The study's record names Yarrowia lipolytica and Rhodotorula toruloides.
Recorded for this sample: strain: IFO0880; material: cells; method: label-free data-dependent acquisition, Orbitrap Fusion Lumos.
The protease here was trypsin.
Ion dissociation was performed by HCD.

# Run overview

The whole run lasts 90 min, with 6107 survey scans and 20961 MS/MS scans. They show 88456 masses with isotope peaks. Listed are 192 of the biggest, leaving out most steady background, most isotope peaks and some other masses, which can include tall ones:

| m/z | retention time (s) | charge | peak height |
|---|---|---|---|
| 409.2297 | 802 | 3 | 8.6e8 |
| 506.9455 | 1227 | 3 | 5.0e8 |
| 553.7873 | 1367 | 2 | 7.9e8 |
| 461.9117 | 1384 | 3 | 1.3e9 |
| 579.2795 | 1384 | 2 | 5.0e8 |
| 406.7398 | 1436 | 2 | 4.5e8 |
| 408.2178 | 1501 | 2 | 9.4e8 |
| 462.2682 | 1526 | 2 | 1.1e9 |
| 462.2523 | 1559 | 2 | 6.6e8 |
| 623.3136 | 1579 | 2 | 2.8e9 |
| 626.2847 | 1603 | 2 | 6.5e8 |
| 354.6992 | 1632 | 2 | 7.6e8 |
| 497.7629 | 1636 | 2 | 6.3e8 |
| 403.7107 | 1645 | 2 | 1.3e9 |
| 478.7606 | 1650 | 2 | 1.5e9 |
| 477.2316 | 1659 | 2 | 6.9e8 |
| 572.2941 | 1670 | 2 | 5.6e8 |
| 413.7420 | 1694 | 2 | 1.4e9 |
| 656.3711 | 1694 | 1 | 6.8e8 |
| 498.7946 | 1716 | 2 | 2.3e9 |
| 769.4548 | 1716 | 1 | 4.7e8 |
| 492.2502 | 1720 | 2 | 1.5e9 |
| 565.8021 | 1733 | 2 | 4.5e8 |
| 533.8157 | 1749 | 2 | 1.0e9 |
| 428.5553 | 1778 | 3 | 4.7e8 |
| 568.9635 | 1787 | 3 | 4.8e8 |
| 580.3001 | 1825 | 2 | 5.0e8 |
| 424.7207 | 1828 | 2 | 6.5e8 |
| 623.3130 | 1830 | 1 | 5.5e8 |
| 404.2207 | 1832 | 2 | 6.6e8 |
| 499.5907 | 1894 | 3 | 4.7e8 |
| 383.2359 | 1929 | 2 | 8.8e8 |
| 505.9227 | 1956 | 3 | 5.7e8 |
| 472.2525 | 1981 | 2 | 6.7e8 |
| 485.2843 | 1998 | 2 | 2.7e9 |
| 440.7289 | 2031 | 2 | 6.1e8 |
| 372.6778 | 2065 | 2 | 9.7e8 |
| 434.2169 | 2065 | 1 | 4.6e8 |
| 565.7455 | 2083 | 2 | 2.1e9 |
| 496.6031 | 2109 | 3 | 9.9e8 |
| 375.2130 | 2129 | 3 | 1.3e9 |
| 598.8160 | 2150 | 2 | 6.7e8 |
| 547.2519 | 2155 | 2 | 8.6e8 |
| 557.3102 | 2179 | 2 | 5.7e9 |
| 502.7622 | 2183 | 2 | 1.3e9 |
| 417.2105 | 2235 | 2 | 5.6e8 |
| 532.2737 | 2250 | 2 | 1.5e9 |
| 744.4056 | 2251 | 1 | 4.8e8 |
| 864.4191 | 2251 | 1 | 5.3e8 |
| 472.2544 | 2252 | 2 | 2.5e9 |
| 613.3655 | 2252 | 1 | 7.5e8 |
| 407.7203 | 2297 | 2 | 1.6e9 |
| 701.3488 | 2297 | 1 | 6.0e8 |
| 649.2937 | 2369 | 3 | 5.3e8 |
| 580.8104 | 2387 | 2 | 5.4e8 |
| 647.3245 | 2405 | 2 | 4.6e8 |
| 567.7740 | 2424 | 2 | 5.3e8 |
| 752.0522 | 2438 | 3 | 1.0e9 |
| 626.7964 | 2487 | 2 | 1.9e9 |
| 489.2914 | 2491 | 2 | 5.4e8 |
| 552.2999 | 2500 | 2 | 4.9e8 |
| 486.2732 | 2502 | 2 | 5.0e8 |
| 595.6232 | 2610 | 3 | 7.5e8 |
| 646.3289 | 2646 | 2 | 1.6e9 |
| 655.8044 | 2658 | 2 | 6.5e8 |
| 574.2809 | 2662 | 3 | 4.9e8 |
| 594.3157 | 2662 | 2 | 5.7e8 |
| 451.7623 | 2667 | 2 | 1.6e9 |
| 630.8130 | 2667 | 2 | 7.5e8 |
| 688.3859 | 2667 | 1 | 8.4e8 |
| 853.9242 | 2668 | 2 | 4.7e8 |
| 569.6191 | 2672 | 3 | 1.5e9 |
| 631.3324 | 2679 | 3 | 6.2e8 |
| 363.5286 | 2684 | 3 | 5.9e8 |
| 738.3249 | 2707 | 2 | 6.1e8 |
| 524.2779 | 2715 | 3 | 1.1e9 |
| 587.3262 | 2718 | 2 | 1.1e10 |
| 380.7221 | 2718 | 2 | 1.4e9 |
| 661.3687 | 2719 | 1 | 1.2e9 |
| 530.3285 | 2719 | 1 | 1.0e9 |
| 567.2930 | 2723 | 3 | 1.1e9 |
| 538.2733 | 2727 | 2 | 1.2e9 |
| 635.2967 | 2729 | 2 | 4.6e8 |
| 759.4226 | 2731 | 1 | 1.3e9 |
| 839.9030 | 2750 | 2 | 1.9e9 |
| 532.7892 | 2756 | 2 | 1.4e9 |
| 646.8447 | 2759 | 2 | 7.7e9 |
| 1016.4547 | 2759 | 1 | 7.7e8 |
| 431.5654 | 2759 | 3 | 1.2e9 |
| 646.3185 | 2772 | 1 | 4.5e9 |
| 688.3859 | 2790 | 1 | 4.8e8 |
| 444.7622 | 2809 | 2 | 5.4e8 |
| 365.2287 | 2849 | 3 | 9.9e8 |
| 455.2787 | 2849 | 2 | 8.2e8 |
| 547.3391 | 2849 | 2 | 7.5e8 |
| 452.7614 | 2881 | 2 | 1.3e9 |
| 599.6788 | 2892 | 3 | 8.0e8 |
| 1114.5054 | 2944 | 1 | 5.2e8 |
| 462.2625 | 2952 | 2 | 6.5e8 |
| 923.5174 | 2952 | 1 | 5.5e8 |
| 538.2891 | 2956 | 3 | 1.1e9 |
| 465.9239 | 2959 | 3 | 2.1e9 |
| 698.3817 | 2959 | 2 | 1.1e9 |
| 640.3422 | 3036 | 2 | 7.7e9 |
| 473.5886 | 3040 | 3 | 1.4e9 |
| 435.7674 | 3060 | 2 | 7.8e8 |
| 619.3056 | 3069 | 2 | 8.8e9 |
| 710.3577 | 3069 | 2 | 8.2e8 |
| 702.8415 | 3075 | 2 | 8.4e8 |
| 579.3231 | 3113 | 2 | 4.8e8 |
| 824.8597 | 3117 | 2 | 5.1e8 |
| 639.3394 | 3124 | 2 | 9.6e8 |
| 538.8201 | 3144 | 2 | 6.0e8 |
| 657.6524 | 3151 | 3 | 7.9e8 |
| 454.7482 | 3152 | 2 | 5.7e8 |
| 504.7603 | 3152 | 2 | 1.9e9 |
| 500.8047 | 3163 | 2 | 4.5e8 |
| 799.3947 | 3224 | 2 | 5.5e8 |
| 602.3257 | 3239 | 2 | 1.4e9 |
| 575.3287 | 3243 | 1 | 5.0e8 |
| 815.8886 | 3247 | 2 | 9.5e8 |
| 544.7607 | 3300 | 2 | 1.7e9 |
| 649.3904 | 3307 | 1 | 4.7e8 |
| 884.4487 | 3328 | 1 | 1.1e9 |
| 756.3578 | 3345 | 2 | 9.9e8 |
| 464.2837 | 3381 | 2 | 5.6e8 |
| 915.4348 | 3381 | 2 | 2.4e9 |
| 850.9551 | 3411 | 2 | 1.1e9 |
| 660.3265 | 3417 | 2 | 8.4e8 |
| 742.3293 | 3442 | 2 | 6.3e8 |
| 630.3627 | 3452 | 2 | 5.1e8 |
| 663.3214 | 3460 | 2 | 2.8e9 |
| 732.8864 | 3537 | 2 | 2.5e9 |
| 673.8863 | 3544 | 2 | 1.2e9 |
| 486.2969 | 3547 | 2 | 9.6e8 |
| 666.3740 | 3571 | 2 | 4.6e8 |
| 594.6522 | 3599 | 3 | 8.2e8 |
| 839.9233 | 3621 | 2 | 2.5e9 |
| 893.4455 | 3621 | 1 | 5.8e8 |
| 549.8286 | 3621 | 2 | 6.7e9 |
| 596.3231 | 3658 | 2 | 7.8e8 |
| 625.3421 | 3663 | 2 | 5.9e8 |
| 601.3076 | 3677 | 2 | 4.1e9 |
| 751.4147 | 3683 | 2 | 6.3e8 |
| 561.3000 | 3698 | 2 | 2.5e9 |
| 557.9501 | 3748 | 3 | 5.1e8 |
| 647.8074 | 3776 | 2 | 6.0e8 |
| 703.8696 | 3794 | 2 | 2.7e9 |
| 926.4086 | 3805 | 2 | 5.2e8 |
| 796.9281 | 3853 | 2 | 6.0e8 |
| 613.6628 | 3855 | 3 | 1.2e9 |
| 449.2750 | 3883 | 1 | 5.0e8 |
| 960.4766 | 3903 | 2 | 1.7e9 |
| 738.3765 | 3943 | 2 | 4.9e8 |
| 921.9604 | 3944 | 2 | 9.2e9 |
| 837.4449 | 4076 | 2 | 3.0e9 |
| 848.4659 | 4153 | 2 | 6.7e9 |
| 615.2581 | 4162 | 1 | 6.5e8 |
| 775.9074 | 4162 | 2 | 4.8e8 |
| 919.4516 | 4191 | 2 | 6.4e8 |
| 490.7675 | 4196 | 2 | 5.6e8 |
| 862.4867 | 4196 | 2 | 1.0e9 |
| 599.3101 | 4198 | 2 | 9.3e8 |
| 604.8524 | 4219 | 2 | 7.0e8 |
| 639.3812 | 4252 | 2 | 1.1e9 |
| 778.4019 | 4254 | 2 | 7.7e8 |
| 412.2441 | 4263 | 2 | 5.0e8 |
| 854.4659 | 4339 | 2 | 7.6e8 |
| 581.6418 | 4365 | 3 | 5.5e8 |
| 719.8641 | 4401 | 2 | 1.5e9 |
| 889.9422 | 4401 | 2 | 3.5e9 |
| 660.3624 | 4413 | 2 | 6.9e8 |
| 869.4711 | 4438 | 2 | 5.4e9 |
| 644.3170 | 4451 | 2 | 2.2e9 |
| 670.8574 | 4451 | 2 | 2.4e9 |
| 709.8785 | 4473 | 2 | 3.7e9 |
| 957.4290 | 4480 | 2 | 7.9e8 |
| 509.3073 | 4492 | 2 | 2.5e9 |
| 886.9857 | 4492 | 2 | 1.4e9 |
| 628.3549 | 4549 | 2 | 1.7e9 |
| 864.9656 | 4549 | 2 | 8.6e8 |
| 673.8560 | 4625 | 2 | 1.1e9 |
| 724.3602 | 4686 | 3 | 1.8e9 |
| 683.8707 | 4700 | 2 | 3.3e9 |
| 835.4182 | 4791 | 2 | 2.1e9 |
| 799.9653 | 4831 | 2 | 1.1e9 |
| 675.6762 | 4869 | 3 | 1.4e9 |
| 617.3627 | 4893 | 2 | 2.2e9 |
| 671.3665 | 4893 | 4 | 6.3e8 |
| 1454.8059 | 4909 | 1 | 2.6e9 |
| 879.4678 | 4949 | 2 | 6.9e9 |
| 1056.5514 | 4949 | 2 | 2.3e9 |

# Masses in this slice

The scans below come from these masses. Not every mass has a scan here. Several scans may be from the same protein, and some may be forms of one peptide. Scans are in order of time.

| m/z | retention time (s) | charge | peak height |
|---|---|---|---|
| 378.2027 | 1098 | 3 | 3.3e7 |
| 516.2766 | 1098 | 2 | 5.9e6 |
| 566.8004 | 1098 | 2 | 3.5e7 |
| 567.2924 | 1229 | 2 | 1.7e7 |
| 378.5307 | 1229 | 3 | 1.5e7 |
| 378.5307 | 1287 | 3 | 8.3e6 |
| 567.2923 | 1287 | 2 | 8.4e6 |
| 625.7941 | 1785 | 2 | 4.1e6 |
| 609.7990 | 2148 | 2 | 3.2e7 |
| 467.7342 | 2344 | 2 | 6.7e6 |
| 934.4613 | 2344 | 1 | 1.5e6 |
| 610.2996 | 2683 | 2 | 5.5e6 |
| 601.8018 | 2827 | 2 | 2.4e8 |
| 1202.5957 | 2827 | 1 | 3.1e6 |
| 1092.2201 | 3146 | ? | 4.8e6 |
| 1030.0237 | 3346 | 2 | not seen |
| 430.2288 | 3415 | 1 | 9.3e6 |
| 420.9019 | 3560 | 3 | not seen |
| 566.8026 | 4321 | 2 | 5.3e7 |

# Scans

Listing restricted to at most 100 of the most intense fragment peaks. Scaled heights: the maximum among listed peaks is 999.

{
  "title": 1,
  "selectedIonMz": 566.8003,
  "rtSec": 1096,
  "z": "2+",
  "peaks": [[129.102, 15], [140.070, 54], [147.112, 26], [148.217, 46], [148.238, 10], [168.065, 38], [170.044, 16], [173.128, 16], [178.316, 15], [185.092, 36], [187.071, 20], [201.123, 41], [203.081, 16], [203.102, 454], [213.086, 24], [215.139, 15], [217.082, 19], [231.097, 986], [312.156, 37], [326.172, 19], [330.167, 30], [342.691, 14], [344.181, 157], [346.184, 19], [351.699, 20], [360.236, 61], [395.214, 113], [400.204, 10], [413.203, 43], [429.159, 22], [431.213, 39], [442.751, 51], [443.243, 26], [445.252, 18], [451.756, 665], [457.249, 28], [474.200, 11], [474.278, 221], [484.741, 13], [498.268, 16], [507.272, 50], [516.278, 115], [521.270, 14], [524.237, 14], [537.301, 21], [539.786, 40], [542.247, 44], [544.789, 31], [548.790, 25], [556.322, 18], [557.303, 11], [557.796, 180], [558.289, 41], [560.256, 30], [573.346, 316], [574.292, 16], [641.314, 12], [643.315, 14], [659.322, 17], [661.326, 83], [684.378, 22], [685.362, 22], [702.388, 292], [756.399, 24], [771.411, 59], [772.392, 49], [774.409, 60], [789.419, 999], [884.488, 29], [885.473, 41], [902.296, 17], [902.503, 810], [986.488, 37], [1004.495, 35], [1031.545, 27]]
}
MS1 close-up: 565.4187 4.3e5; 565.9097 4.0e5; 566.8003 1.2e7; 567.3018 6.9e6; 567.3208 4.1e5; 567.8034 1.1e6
Interpretation: TELSEVNGRK
How sure: 99%
Ions assigned:
mz,ion
129.102,y_1-H2O
147.112,y_1
173.128,internal LS-CO
201.123,internal LS
203.102,a_2
213.086,b_2-H2O
217.082,internal SE
231.097,b_2
312.156,internal ELS-H2O
326.172,b_3-H2O
330.167,internal ELS
342.691,y_6-H2O++
344.181,b_3
351.699,y_6++
360.236,y_3
395.214,y_7++
413.203,b_4-H2O
431.213,b_4
442.751,y_8-H2O++
443.243,y_8-NH3++
451.756,y_8++
457.249,y_4-NH3
474.278,y_4
484.741,b_9-H2O++
507.272,y_9-H2O++
516.278,y_9++
542.247,b_5-H2O
556.322,y_5-NH3
557.796,prec-H2O++
558.289,prec-NH3++
560.256,b_5
573.346,y_5
641.314,b_6-H2O
659.322,b_6
684.378,y_6-H2O
685.362,y_6-NH3
702.388,y_6
771.411,y_7-H2O
772.392,y_7-NH3
789.419,y_7
884.488,y_8-H2O
885.473,y_8-NH3
902.503,y_8
986.488,b_9
1031.545,y_9

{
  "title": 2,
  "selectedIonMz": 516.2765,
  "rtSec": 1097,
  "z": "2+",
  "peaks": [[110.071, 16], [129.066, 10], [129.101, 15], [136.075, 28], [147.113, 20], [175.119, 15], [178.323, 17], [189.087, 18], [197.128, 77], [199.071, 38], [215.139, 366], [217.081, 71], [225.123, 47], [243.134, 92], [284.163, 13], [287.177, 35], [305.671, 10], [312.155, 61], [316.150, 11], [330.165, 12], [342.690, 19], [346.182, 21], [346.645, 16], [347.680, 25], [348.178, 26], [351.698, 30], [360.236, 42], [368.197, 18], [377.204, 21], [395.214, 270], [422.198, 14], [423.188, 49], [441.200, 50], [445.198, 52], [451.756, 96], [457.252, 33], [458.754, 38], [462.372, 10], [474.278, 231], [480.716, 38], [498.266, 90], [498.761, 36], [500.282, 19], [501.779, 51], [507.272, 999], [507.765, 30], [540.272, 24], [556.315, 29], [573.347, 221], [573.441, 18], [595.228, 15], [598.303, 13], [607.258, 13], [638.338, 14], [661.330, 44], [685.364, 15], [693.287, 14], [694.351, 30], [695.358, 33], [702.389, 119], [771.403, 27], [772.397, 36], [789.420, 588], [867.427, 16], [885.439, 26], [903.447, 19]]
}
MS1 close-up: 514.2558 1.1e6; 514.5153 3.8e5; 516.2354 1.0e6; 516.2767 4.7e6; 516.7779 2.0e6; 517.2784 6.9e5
Compared with scan 1, this peptide measures about 101.05 Da lighter. The two peak together, so the shorter may have broken off the longer in the ion source. Recurring here: that scan's y_3, y_4, y_5, y_6, y_6++, y_7, y_7++ and y_8++. Shifted by that mass: that scan's b_3 to 243.134 (b_2 here), b_4 to 330.165 (b_3 here), b_9 to 885.439 (b_8 here).
Interpretation: ELSEVNGRK
How sure: 99%
Ions assigned:
mz,ion
129.101,y_1-H2O
147.113,y_1
189.087,internal SE-CO
199.071,internal SE-H2O
215.139,a_2
217.081,internal SE
225.123,b_2-H2O
243.134,b_2
287.177,y_5++
312.155,b_3-H2O
316.150,internal SEV
330.165,b_3
342.690,y_6-H2O++
351.698,y_6++
360.236,y_3
395.214,y_7++
441.200,b_4-H2O
451.756,y_8++
457.252,y_4-NH3
474.278,y_4
507.272,prec-H2O++
507.765,prec-NH3++
540.272,b_5-H2O
556.315,y_5-NH3
573.347,y_5
685.364,y_6-NH3
702.389,y_6
771.403,y_7-H2O
772.397,y_7-NH3
789.420,y_7
867.427,b_8-H2O
885.439,b_8

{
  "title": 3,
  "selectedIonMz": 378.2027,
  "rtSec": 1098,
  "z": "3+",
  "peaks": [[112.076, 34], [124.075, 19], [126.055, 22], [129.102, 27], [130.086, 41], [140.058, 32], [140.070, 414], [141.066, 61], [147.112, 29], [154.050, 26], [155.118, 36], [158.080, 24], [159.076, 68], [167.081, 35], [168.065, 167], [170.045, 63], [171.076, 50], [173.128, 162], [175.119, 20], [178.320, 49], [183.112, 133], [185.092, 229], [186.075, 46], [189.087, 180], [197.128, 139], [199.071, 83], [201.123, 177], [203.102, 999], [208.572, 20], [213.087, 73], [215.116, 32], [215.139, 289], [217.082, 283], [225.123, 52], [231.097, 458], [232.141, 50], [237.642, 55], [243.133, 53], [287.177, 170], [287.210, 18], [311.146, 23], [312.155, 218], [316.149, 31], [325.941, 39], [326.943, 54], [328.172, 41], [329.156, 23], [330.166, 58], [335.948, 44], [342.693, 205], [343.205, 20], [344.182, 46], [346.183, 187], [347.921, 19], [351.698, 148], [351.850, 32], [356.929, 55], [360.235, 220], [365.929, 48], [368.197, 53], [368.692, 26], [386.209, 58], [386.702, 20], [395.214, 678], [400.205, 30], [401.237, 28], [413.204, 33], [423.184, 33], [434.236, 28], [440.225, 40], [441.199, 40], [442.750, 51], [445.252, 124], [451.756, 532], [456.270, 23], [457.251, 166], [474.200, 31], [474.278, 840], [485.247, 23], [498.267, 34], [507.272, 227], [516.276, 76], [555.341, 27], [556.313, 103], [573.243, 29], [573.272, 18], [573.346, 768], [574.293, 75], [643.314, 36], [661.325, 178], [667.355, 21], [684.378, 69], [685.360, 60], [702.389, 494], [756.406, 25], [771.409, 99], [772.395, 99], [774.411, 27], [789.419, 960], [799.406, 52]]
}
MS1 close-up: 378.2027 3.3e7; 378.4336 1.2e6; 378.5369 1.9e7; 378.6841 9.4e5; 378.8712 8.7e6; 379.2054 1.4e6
Same neutral mass as scan 1, at another charge and at about the same time. Shared peaks include scan 1's y_4, y_5, y_6, y_6++, y_7, y_7++, y_8++ and y_9++.
Interpretation: TELSEVNGRK
How sure: 99%
Ions assigned:
mz,ion
129.102,y_1-H2O
130.086,y_1-NH3
147.112,y_1
173.128,internal LS-CO
183.112,internal LS-H2O
189.087,internal SE-CO
199.071,internal SE-H2O
201.123,internal LS
203.102,a_2
213.087,b_2-H2O
215.139,internal EL-CO
217.082,internal SE
225.123,internal EL-H2O
231.097,b_2
237.642,y_4++
243.133,internal EL
287.177,y_5++
312.155,internal ELS-H2O
316.149,internal SEV
328.172,internal NGR
330.166,internal ELS
342.693,y_6-H2O++
343.205,y_3-NH3
344.182,b_3
351.698,y_6++
360.235,y_3
386.209,y_7-H2O++
386.702,y_7-NH3++
395.214,y_7++
413.204,b_4-H2O
442.750,y_8-H2O++
451.756,y_8++
456.270,y_4-H2O
457.251,y_4-NH3
474.278,y_4
507.272,y_9-H2O++
516.276,y_9++
573.346,y_5
684.378,y_6-H2O
685.360,y_6-NH3
702.389,y_6
771.409,y_7-H2O
772.395,y_7-NH3
789.419,y_7

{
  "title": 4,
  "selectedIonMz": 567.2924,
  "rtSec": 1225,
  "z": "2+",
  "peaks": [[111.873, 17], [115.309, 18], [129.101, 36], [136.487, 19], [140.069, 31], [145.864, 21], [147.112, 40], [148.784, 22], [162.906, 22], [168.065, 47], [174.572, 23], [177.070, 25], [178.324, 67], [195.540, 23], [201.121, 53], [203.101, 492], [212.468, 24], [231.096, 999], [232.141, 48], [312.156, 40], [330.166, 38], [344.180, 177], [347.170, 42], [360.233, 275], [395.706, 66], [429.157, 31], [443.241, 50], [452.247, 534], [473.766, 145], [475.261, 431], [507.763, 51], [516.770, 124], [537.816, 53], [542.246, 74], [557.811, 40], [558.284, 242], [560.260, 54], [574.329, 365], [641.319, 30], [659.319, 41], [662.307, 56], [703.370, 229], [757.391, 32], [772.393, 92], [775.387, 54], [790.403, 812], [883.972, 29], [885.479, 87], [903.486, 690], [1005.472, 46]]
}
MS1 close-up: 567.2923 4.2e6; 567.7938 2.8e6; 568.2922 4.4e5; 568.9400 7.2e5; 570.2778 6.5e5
Against scan 3, this peptide measures about 0.98 Da heavier. Shared peaks include that scan's b_2, b_3, y_1 and y_3. Shifted by that mass, divided by the ion's charge: scan 3's y_4 to 475.261, y_5 to 574.329, y_6 to 703.370, y_7 to 790.403, y_7++ to 395.706.
Interpretation: TELSEVN[Deamidated]GRK
How sure: 99%
Ions assigned:
mz,ion
129.101,y_1-H2O
147.112,y_1
201.121,internal LS
203.101,a_2
231.096,b_2
312.156,internal ELS-H2O
330.166,internal ELS
344.180,b_3
360.233,y_3
395.706,y_7++
443.241,y_8-H2O++
452.247,y_8++
475.261,y_4
507.763,y_9-H2O++
516.770,y_9++
542.246,b_5-H2O
558.284,prec-H2O++
560.260,b_5
574.329,y_5
641.319,b_6-H2O
659.319,b_6
703.370,y_6
772.393,y_7-H2O
790.403,y_7
885.479,y_8-H2O
903.486,y_8

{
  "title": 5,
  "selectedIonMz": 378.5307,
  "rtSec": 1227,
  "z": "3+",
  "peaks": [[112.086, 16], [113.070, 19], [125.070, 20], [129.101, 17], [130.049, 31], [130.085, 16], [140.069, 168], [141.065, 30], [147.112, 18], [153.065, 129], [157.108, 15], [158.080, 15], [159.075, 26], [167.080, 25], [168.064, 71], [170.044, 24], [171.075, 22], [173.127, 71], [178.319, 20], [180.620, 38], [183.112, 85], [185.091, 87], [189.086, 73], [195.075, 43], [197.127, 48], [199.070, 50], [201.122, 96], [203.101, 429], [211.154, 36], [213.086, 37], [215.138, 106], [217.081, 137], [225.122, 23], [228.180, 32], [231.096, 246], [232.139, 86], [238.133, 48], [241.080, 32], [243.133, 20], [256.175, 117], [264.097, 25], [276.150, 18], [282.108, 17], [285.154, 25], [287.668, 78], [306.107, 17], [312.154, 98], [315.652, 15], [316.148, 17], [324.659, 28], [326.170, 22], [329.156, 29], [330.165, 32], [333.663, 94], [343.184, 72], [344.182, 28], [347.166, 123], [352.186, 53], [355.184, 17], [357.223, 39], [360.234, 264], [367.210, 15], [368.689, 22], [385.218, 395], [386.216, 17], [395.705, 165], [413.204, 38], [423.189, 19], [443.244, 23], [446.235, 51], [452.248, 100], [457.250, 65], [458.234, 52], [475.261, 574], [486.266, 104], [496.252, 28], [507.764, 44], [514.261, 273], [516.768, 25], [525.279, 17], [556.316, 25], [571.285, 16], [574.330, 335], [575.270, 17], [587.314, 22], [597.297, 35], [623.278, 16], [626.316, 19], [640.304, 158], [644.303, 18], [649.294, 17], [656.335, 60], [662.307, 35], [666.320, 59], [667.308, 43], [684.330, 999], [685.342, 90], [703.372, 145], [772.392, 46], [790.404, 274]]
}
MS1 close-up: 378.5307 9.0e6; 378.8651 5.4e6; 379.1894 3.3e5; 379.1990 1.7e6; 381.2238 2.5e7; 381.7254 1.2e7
Same neutral mass as scan 4, at another charge and at about the same time. The peaks in common include scan 4's y_3, y_4, y_5, y_6, y_7, y_7++, y_8++ and y_9++.
Interpretation: TELSEVN[Deamidated]GRK
How sure: 99%
Ions assigned:
mz,ion
112.086,imm. R-NH3
129.101,y_1-H2O
130.085,y_1-NH3
147.112,y_1
180.620,y_3++
203.101,a_2
213.086,b_2-H2O
231.096,b_2
238.133,y_4++
287.668,y_5++
312.154,internal ELS-H2O
316.148,internal SEV
326.170,b_3-H2O
329.156,internal N[Deamidated]GR
330.165,internal ELS
343.184,y_6-H2O++
344.182,b_3
352.186,y_6++
360.234,y_3
395.705,y_7++
413.204,b_4-H2O
443.244,y_8-H2O++
452.248,y_8++
457.250,y_4-H2O
458.234,y_4-NH3
475.261,y_4
507.764,y_9-H2O++
516.768,y_9++
574.330,y_5
703.372,y_6
772.392,y_7-H2O
790.404,y_7

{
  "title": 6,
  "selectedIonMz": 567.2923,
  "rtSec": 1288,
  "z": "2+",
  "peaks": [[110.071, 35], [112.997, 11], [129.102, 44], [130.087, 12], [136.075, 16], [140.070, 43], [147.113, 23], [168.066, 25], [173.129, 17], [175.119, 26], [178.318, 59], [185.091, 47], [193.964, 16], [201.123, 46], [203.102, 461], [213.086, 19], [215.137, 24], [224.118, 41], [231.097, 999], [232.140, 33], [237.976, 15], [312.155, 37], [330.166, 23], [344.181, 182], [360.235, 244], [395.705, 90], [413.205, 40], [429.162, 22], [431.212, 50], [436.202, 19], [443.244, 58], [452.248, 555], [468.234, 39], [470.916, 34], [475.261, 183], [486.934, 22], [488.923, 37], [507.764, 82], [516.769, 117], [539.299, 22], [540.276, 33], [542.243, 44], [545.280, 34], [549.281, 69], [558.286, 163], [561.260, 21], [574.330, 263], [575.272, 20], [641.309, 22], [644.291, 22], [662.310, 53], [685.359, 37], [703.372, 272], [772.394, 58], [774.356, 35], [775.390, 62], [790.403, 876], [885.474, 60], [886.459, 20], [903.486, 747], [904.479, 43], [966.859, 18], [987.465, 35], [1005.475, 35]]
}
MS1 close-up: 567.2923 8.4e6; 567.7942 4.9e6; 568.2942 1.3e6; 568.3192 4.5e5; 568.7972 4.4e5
Same precursor as scan 4. Shared peaks include that scan's y_4, y_5, y_6, y_7, y_7++, y_8, y_8++ and y_9++.
Interpretation: TELSEVN[Deamidated]GRK
How sure: 99%
Ions assigned:
mz,ion
129.102,y_1-H2O
130.087,y_1-NH3
147.113,y_1
173.129,internal LS-CO
201.123,internal LS
203.102,a_2
213.086,b_2-H2O
231.097,b_2
312.155,internal ELS-H2O
330.166,internal ELS
344.181,b_3
360.235,y_3
395.705,y_7++
413.205,b_4-H2O
431.212,b_4
443.244,y_8-H2O++
452.248,y_8++
475.261,y_4
507.764,y_9-H2O++
516.769,y_9++
542.243,b_5-H2O
558.286,prec-H2O++
574.330,y_5
641.309,b_6-H2O
685.359,y_6-H2O
703.372,y_6
772.394,y_7-H2O
774.356,b_7
790.403,y_7
885.474,y_8-H2O
886.459,y_8-NH3
903.486,y_8
987.465,b_9

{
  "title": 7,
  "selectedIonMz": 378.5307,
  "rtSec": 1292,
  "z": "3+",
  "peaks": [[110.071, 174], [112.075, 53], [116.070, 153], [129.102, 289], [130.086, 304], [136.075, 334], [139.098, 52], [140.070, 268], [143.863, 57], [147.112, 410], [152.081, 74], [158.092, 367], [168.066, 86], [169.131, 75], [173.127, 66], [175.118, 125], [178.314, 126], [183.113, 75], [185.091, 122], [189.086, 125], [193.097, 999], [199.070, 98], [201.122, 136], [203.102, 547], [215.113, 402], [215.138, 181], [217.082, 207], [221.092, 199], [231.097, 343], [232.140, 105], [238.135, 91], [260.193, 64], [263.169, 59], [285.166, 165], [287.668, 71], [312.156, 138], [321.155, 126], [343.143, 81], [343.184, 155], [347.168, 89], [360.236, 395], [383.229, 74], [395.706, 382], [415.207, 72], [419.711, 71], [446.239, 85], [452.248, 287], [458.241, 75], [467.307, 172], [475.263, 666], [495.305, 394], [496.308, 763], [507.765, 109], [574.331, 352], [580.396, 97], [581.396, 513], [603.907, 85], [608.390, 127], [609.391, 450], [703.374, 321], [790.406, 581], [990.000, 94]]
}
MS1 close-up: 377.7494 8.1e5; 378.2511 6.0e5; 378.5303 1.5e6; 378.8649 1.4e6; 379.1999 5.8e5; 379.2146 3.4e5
Same precursor as scan 5. Recurring here: scan 5's y_4, y_4++, y_5, y_5++, y_6, y_7, y_7++ and y_8++.
Interpretation: TELSEVN[Deamidated]GRK
How sure: 99%
Ions assigned:
mz,ion
129.102,y_1-H2O
130.086,y_1-NH3
147.112,y_1
203.102,a_2
231.097,b_2
238.135,y_4++
287.668,y_5++
343.184,y_6-H2O++
360.236,y_3
395.706,y_7++
452.248,y_8++
475.263,y_4
507.765,y_9-H2O++
574.331,y_5
703.374,y_6
790.406,y_7

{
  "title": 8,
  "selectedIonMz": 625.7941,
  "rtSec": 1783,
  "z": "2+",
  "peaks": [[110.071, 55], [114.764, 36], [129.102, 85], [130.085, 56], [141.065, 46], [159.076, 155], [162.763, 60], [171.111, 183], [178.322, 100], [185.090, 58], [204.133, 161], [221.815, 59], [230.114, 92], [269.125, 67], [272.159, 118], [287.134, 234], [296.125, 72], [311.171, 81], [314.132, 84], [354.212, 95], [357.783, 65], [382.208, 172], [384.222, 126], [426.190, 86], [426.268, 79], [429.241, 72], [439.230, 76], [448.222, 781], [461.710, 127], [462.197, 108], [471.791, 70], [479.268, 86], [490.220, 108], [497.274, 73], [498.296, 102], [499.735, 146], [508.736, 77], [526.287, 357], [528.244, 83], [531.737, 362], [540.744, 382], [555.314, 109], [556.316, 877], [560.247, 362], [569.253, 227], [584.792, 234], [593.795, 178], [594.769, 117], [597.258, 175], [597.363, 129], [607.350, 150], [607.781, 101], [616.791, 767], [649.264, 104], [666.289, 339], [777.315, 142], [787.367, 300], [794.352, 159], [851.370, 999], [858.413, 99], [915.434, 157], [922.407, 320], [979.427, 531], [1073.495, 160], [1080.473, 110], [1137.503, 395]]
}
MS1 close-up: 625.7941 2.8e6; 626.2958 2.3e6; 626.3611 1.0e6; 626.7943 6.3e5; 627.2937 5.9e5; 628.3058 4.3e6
Interpretation: IGTGAGQW[Dioxidation]PM[Oxidation]GK
How sure: 85%
Ions assigned:
mz,ion
129.102,y_1-H2O
130.085,y_1-NH3
141.065,internal GT-H2O
159.076,internal GT
171.111,b_2
204.133,y_2
230.114,internal TGA
272.159,b_3
287.134,internal GTGA
311.171,b_4-H2O
382.208,b_5-H2O
384.222,y_4-CH4SO
426.190,y_7++
439.230,b_6-H2O
448.222,y_4
461.710,y_8++
490.220,y_9++
531.737,y_10-H2O++
540.744,y_10++
560.247,y_11-H2O++
569.253,y_11++
593.795,prec-CH4SO++
616.791,prec-H2O++
649.264,y_5-NH3
666.289,y_5
777.315,y_6-NH3
787.367,y_7-CH4SO
794.352,y_6
851.370,y_7
858.413,y_8-CH4SO
915.434,y_9-CH4SO
922.407,y_8
979.427,y_9
1073.495,y_11-CH4SO
1080.473,y_10
1137.503,y_11

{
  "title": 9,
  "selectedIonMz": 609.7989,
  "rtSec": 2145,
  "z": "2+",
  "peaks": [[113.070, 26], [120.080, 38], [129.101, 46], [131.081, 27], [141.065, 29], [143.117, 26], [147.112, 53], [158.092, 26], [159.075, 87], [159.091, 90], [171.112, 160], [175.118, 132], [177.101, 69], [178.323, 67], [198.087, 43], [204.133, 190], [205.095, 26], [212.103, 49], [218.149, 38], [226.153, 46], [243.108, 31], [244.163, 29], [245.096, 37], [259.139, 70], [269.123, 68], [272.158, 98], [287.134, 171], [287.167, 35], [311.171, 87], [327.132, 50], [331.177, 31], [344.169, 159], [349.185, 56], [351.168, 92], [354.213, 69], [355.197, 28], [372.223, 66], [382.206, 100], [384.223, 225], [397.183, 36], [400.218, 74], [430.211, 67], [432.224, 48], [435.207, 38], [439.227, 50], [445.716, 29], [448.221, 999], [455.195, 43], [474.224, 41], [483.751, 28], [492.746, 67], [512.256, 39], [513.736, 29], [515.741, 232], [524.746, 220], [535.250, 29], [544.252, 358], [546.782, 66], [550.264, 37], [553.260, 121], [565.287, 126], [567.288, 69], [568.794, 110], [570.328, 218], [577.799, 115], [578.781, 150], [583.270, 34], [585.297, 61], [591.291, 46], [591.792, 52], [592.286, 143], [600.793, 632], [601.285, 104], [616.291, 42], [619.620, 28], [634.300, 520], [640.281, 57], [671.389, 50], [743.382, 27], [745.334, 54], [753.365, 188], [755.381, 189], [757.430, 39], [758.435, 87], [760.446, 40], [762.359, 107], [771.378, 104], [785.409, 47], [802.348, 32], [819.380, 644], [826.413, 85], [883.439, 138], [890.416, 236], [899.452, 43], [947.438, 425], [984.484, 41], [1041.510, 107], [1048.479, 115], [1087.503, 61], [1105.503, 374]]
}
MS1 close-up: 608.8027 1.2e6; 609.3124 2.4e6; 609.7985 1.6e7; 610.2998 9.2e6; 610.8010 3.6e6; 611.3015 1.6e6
Compared with scan 8, the neutral mass is about 31.99 Da lighter. Recurring here: that scan's b_2, b_3, y_2 and y_4. Shifted by that mass, divided by the ion's charge: that scan's y_5 to 634.300, y_6 to 762.359, y_7 to 819.380, y_8 to 890.416, y_8++ to 445.716.
Interpretation: IGTGAGQWPM[Oxidation]GK
How sure: 99%
Ions assigned:
mz,ion
129.101,y_1-H2O
131.081,internal GT-CO
141.065,internal GT-H2O
143.117,a_2
147.112,y_1
159.075,internal GT
159.091,imm. W
171.112,b_2
204.133,y_2
244.163,a_3
245.096,internal PM[Oxidation]
272.158,b_3
287.134,internal GTGA
311.171,b_4-H2O
351.168,y_3
372.223,a_5
382.206,b_5-H2O
384.223,y_4-CH4SO
400.218,b_5
430.211,y_4-H2O
439.227,b_6-H2O
445.716,y_8++
448.221,y_4
474.224,y_9++
492.746,y_10-CH4SO++
515.741,y_10-H2O++
524.746,y_10++
544.252,y_11-H2O++
553.260,y_11++
567.288,b_7-H2O
577.799,prec-CH4SO++
585.297,b_7
600.793,prec-H2O++
601.285,prec-NH3++
634.300,y_5
743.382,a_8
745.334,y_6-NH3
753.365,b_8-H2O
755.381,y_7-CH4SO
762.359,y_6
771.378,b_8
802.348,y_7-NH3
819.380,y_7
826.413,y_8-CH4SO
883.439,y_9-CH4SO
890.416,y_8
947.438,y_9
984.484,y_10-CH4SO
1041.510,y_11-CH4SO
1048.479,y_10
1087.503,y_11-H2O
1105.503,y_11

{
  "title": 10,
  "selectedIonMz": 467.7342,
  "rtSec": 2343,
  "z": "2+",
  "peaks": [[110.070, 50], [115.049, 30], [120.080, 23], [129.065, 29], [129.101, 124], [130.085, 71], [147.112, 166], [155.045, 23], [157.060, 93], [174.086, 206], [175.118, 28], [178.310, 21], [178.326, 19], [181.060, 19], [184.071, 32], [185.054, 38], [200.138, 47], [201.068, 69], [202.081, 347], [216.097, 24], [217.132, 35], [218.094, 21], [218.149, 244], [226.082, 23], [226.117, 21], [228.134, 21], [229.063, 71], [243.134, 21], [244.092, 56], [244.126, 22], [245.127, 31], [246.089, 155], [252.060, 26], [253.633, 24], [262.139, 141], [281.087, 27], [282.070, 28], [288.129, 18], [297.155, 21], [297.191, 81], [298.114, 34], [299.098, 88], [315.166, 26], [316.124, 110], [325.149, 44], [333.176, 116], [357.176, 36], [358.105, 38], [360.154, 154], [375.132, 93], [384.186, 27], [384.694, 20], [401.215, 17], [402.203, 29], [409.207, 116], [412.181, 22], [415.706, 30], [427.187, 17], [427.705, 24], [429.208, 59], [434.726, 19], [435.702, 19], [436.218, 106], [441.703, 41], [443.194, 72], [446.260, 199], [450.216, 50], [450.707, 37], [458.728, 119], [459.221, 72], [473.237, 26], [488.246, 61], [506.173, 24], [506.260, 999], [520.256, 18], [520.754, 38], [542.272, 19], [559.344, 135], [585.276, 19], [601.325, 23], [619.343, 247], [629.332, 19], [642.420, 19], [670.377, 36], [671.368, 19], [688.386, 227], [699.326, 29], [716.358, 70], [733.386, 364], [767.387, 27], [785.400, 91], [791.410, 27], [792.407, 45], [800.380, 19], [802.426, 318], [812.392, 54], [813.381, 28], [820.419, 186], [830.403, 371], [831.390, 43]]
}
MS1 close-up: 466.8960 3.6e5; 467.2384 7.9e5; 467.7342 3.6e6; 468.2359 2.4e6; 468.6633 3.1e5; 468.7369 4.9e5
Interpretation: NSNLPFDK
How sure: 99%
Ions assigned:
mz,ion
120.080,imm. F
129.101,y_1-H2O
130.085,y_1-NH3
147.112,y_1
174.086,a_2
184.071,b_2-H2O
185.054,b_2-NH3
200.138,internal NL-CO
202.081,b_2
217.132,internal PF-CO
228.134,internal NL
244.126,y_2-H2O
245.127,internal PF
253.633,y_4++
262.139,y_2
288.129,a_3
297.155,internal SNL-H2O
298.114,b_3-H2O
299.098,b_3-NH3
315.166,internal SNL
316.124,b_3
360.154,internal PFD
401.215,a_4
402.203,y_7-NH3++
409.207,y_3
412.181,b_4-NH3
429.208,b_4
458.728,prec-H2O++
459.221,prec-NH3++
473.237,internal LPFD
488.246,y_4-H2O
506.260,y_4
619.343,y_5
716.358,y_6-NH3
733.386,y_6
820.419,y_7

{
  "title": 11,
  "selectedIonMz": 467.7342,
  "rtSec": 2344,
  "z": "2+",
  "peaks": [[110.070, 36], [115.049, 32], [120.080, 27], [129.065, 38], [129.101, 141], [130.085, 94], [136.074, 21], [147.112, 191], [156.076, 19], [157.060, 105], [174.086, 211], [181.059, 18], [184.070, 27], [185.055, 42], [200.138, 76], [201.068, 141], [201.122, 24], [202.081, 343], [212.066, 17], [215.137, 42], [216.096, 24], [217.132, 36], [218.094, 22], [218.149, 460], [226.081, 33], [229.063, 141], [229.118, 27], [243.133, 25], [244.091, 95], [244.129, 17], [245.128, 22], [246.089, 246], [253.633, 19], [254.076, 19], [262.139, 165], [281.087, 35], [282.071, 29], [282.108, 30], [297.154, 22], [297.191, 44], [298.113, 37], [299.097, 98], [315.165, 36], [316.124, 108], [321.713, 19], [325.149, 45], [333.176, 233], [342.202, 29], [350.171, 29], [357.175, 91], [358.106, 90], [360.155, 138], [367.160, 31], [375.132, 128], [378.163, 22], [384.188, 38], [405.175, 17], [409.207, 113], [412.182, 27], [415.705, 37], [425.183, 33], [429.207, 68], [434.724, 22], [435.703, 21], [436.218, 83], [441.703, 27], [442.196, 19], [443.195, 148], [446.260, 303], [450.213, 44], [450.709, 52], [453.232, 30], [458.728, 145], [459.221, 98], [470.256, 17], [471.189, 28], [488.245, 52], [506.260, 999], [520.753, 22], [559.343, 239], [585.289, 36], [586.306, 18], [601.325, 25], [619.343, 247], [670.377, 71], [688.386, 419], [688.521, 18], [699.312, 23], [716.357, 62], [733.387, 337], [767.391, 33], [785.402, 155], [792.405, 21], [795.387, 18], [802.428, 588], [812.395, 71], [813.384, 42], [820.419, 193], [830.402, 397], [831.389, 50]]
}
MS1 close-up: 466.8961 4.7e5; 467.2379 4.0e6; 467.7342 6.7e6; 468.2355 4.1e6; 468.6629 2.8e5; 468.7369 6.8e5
Same precursor as scan 10 and at about the same time. Recurring here: scan 10's y_1, y_2, y_3, y_4, y_4++, y_5, y_6 and y_7.
Interpretation: NSNLPFDK
How sure: 99%
Ions assigned:
mz,ion
120.080,imm. F
129.101,y_1-H2O
130.085,y_1-NH3
147.112,y_1
174.086,a_2
184.070,b_2-H2O
185.055,b_2-NH3
202.081,b_2
244.129,y_2-H2O
253.633,y_4++
262.139,y_2
297.154,internal SNL-H2O
298.113,b_3-H2O
299.097,b_3-NH3
315.165,internal SNL
316.124,b_3
360.155,internal PFD
409.207,y_3
412.182,b_4-NH3
429.207,b_4
458.728,prec-H2O++
459.221,prec-NH3++
488.245,y_4-H2O
506.260,y_4
619.343,y_5
716.357,y_6-NH3
733.387,y_6
820.419,y_7

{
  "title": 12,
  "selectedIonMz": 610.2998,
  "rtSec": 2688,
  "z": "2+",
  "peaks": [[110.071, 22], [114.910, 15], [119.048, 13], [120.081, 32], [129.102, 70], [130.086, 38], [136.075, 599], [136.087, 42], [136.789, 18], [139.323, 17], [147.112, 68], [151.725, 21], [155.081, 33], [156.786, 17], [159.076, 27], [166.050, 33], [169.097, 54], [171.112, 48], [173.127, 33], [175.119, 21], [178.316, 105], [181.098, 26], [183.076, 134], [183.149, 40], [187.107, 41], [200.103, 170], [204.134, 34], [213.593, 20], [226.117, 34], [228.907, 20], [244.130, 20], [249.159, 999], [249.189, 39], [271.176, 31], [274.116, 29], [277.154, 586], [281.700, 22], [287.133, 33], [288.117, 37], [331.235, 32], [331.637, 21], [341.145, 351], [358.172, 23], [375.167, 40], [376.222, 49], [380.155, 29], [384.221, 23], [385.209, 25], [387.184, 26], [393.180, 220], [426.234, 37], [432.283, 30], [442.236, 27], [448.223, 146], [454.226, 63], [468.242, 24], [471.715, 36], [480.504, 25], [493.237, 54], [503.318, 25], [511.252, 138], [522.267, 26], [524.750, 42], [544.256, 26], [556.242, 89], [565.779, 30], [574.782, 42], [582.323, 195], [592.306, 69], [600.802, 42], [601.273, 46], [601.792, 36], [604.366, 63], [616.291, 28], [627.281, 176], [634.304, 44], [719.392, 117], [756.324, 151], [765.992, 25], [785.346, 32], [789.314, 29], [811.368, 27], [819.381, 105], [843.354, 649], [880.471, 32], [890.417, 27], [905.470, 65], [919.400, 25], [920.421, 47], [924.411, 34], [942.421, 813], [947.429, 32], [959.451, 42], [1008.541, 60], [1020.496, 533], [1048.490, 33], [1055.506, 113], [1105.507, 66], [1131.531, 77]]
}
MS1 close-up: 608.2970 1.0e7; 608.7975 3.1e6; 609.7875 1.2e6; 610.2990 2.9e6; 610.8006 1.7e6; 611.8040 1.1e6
Interpretation: IGTGAGQWPM[Oxidation]GK isolated at M+1
How sure: 85%
Ions assigned:
mz,ion
129.102,y_1-H2O
130.086,y_1-NH3
147.112,y_1
171.112,b_2
187.107,y_2-NH3
204.134,y_2
384.221,y_4-CH4SO
448.223,y_4
524.750,y_10++
544.256,y_11-H2O++
600.802,prec-H2O++
634.304,y_5
819.381,y_7
890.417,y_8
947.429,y_9
1048.490,y_10
1105.507,y_11

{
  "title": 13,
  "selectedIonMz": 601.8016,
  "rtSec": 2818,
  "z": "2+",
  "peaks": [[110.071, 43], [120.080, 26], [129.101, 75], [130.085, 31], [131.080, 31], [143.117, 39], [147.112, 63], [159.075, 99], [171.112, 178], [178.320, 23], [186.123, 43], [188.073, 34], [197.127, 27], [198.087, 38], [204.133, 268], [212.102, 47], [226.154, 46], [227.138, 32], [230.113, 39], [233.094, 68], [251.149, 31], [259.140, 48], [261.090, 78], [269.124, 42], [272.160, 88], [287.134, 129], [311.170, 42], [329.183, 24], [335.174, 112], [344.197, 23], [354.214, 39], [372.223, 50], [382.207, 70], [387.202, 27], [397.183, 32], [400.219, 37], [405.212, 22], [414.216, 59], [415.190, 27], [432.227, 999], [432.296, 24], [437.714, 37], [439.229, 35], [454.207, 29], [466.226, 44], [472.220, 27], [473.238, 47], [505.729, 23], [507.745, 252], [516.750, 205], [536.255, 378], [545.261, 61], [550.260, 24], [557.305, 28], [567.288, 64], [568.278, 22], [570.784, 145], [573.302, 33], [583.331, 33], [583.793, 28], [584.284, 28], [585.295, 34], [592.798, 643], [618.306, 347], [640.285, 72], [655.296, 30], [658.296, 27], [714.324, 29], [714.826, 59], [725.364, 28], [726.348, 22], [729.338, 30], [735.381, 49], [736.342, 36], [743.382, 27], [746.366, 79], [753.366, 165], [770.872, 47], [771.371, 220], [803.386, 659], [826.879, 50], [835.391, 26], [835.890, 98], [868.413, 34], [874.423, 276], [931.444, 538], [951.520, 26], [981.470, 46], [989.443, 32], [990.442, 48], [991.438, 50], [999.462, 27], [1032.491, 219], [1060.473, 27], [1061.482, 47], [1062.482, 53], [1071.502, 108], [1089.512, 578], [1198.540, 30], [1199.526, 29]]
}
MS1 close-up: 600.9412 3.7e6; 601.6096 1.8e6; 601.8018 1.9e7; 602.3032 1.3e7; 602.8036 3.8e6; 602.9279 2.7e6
Relative to scan 9, this peptide measures about 15.99 Da lighter. The peaks in common include scan 9's b_2, b_3, b_5, b_7, b_8, y_1 and y_2. Moved by the same mass: scan 9's y_3 to 335.174, y_4 to 432.227, y_5 to 618.306, y_6 to 746.366, y_7 to 803.386.
Interpretation: IGTGAGQWPMGK
How sure: 99%
Ions assigned:
mz,ion
129.101,y_1-H2O
130.085,y_1-NH3
131.080,internal GT-CO
143.117,a_2
147.112,y_1
159.075,internal GT
171.112,b_2
186.123,y_2-H2O
204.133,y_2
212.102,internal TGA-H2O
230.113,internal TGA
272.160,b_3
287.134,internal GTGA
311.170,b_4-H2O
329.183,b_4
335.174,y_3
372.223,a_5
382.207,b_5-H2O
400.219,b_5
414.216,y_4-H2O
432.227,y_4
437.714,y_8++
439.229,b_6-H2O
466.226,y_9++
507.745,y_10-H2O++
516.750,y_10++
536.255,y_11-H2O++
545.261,y_11++
557.305,a_7
567.288,b_7-H2O
585.295,b_7
592.798,prec-H2O++
618.306,y_5
729.338,y_6-NH3
743.382,a_8
746.366,y_6
753.366,b_8-H2O
771.371,b_8
803.386,y_7
874.423,y_8
931.444,y_9
999.462,b_10
1032.491,y_10
1071.502,y_11-H2O
1089.512,y_11

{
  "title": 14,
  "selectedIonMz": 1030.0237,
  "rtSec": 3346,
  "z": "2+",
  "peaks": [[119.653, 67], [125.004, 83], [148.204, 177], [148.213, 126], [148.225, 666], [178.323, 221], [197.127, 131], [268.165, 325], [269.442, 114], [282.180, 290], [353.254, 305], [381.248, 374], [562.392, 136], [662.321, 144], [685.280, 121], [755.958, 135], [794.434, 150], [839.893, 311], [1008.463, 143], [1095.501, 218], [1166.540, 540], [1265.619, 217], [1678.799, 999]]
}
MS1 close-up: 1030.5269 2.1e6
Interpretation: VPALPASSAVASSATSPSATMR
How sure: 90%
Ions assigned:
mz,ion
197.127,b_2
268.165,b_3
282.180,internal PAL
353.254,a_4
381.248,b_4
662.321,y_6
794.434,b_9
839.893,y_18++
1008.463,y_10
1095.501,y_11
1166.540,y_12
1265.619,y_13
1678.799,y_18

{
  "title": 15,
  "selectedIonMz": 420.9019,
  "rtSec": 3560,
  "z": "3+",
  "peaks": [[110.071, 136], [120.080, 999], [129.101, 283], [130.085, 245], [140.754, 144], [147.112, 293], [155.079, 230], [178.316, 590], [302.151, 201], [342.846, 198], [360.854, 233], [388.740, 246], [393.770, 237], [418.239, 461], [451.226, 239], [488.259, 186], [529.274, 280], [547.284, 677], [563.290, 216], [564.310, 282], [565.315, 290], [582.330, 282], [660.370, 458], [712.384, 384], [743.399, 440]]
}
Interpretation: PGFVSLLEDRK
How sure: 99%
Ions assigned:
mz,ion
120.080,imm. F
129.101,y_1-H2O
130.085,y_1-NH3
147.112,y_1
155.079,b_2
302.151,b_3
418.239,y_3
488.259,b_5
529.274,y_4-H2O
547.284,y_4
582.330,y_10++
660.370,y_5

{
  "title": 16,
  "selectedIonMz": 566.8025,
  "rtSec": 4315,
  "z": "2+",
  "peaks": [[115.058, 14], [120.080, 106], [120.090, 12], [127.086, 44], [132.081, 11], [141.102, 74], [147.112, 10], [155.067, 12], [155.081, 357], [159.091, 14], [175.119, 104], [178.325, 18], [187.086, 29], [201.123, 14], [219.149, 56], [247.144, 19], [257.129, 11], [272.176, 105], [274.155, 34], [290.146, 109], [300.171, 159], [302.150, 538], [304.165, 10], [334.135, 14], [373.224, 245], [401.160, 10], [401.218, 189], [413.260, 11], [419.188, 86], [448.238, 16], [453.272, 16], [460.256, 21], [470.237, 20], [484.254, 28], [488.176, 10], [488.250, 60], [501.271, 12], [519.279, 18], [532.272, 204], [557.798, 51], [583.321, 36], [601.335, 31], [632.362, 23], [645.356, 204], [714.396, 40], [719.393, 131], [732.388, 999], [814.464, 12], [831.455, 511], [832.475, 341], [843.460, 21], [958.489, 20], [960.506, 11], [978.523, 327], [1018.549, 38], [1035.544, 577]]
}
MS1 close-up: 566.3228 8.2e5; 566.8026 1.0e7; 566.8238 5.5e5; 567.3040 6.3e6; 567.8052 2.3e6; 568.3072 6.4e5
Against scan 15, the neutral mass is about 128.09 Da lighter. The peaks in common include scan 15's b_2, b_3 and b_5. Moved by the same mass: that scan's y_3 to 290.146 (y_2 here), y_4 to 419.188 (y_3 here), y_5 to 532.272 (y_4 here).
Interpretation: PGFVSLLEDR
How sure: 99%
Ions assigned:
mz,ion
120.080,imm. F
127.086,a_2
155.081,b_2
175.119,y_1
201.123,internal SL
219.149,internal FV-CO
247.144,internal FV
274.155,a_3
290.146,y_2
302.150,b_3
304.165,internal GFV
373.224,a_4
401.218,b_4
419.188,y_3
460.256,a_5
470.237,b_5-H2O
488.250,b_5
532.272,y_4
557.798,prec-H2O++
583.321,b_6-H2O
601.335,b_6
645.356,y_5
732.388,y_6
831.455,y_7
843.460,b_8
958.489,b_9
960.506,y_8-H2O
978.523,y_8
1035.544,y_9

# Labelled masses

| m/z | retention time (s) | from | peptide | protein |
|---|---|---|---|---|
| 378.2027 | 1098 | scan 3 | TELSEVNGRK | BY PROTMAP: gi|472588334|gb|EMS25806.1| lupus La protein [Rhodosporidium toruloides NP11] gi|647396121|emb|CDR38144.1| RHTO0S03e04522g1_1 [Rhodosporidium toruloides] (A0A0K3C894) |
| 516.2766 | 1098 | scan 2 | ELSEVNGRK | BY PROTMAP: gi|472588334|gb|EMS25806.1| lupus La protein [Rhodosporidium toruloides NP11] gi|647396121|emb|CDR38144.1| RHTO0S03e04522g1_1 [Rhodosporidium toruloides] (A0A0K3C894) |
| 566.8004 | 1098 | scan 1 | TELSEVNGRK | BY PROTMAP: gi|472588334|gb|EMS25806.1| lupus La protein [Rhodosporidium toruloides NP11] gi|647396121|emb|CDR38144.1| RHTO0S03e04522g1_1 [Rhodosporidium toruloides] (A0A0K3C894) |
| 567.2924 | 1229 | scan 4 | TELSEVN[Deamidated]GRK | BY PROTMAP: gi|472588334|gb|EMS25806.1| lupus La protein [Rhodosporidium toruloides NP11] gi|647396121|emb|CDR38144.1| RHTO0S03e04522g1_1 [Rhodosporidium toruloides] (A0A0K3C894) |
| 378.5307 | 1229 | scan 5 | TELSEVN[Deamidated]GRK | BY PROTMAP: gi|472588334|gb|EMS25806.1| lupus La protein [Rhodosporidium toruloides NP11] gi|647396121|emb|CDR38144.1| RHTO0S03e04522g1_1 [Rhodosporidium toruloides] (A0A0K3C894) |
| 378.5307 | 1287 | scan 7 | TELSEVN[Deamidated]GRK | BY PROTMAP: gi|472588334|gb|EMS25806.1| lupus La protein [Rhodosporidium toruloides NP11] gi|647396121|emb|CDR38144.1| RHTO0S03e04522g1_1 [Rhodosporidium toruloides] (A0A0K3C894) |
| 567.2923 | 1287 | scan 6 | TELSEVN[Deamidated]GRK | BY PROTMAP: gi|472588334|gb|EMS25806.1| lupus La protein [Rhodosporidium toruloides NP11] gi|647396121|emb|CDR38144.1| RHTO0S03e04522g1_1 [Rhodosporidium toruloides] (A0A0K3C894) |
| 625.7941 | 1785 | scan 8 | IGTGAGQW[Dioxidation]PM[Oxidation]GK | BY PROTMAP: gi|472588334|gb|EMS25806.1| lupus La protein [Rhodosporidium toruloides NP11] gi|647396121|emb|CDR38144.1| RHTO0S03e04522g1_1 [Rhodosporidium toruloides] (A0A0K3C894) |
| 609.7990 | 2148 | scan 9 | IGTGAGQWPM[Oxidation]GK | BY PROTMAP: gi|472588334|gb|EMS25806.1| lupus La protein [Rhodosporidium toruloides NP11] gi|647396121|emb|CDR38144.1| RHTO0S03e04522g1_1 [Rhodosporidium toruloides] (A0A0K3C894) |
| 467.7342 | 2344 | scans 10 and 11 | NSNLPFDK | BY PROTMAP: gi|472588334|gb|EMS25806.1| lupus La protein [Rhodosporidium toruloides NP11] gi|647396121|emb|CDR38144.1| RHTO0S03e04522g1_1 [Rhodosporidium toruloides] (A0A0K3C894) |
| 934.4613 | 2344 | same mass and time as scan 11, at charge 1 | NSNLPFDK | BY PROTMAP: gi|472588334|gb|EMS25806.1| lupus La protein [Rhodosporidium toruloides NP11] gi|647396121|emb|CDR38144.1| RHTO0S03e04522g1_1 [Rhodosporidium toruloides] (A0A0K3C894) |
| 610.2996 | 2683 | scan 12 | IGTGAGQWPM[Oxidation]GK isolated at M+1 | BY PROTMAP: gi|472588334|gb|EMS25806.1| lupus La protein [Rhodosporidium toruloides NP11] gi|647396121|emb|CDR38144.1| RHTO0S03e04522g1_1 [Rhodosporidium toruloides] (A0A0K3C894) |
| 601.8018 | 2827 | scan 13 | IGTGAGQWPMGK | BY PROTMAP: gi|472588334|gb|EMS25806.1| lupus La protein [Rhodosporidium toruloides NP11] gi|647396121|emb|CDR38144.1| RHTO0S03e04522g1_1 [Rhodosporidium toruloides] (A0A0K3C894) |
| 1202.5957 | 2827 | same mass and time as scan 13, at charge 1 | IGTGAGQWPMGK | BY PROTMAP: gi|472588334|gb|EMS25806.1| lupus La protein [Rhodosporidium toruloides NP11] gi|647396121|emb|CDR38144.1| RHTO0S03e04522g1_1 [Rhodosporidium toruloides] (A0A0K3C894) |
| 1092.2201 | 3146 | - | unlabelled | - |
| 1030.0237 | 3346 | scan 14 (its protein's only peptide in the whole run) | VPALPASSAVASSATSPSATMR | H/ACA ribonucleoprotein complex non-core subunit NAF1 (A0A0K3CP28) (rests on one peptide) |
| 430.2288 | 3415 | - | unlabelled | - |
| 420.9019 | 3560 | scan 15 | PGFVSLLEDRK | BY PROTMAP: gi|472588334|gb|EMS25806.1| lupus La protein [Rhodosporidium toruloides NP11] gi|647396121|emb|CDR38144.1| RHTO0S03e04522g1_1 [Rhodosporidium toruloides] (A0A0K3C894) |
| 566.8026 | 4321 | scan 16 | PGFVSLLEDR | BY PROTMAP: gi|472588334|gb|EMS25806.1| lupus La protein [Rhodosporidium toruloides NP11] gi|647396121|emb|CDR38144.1| RHTO0S03e04522g1_1 [Rhodosporidium toruloides] (A0A0K3C894) |

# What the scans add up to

- Scans 1, 2, 3, 4, 5, 6, 7, 8, 9, 10, 11, 12, 13, 15 and 16: 6 peptides of BY PROTMAP: gi|472588334|gb|EMS25806.1| lupus La protein [Rhodosporidium toruloides NP11] gi|647396121|emb|CDR38144.1| RHTO0S03e04522g1_1 [Rhodosporidium toruloides] (FGENESH: predicted gene_1.683, A0A0K3C894). These scans cover residues 25-32, 359-370, 408-418 and 492-501 of its 565 residues.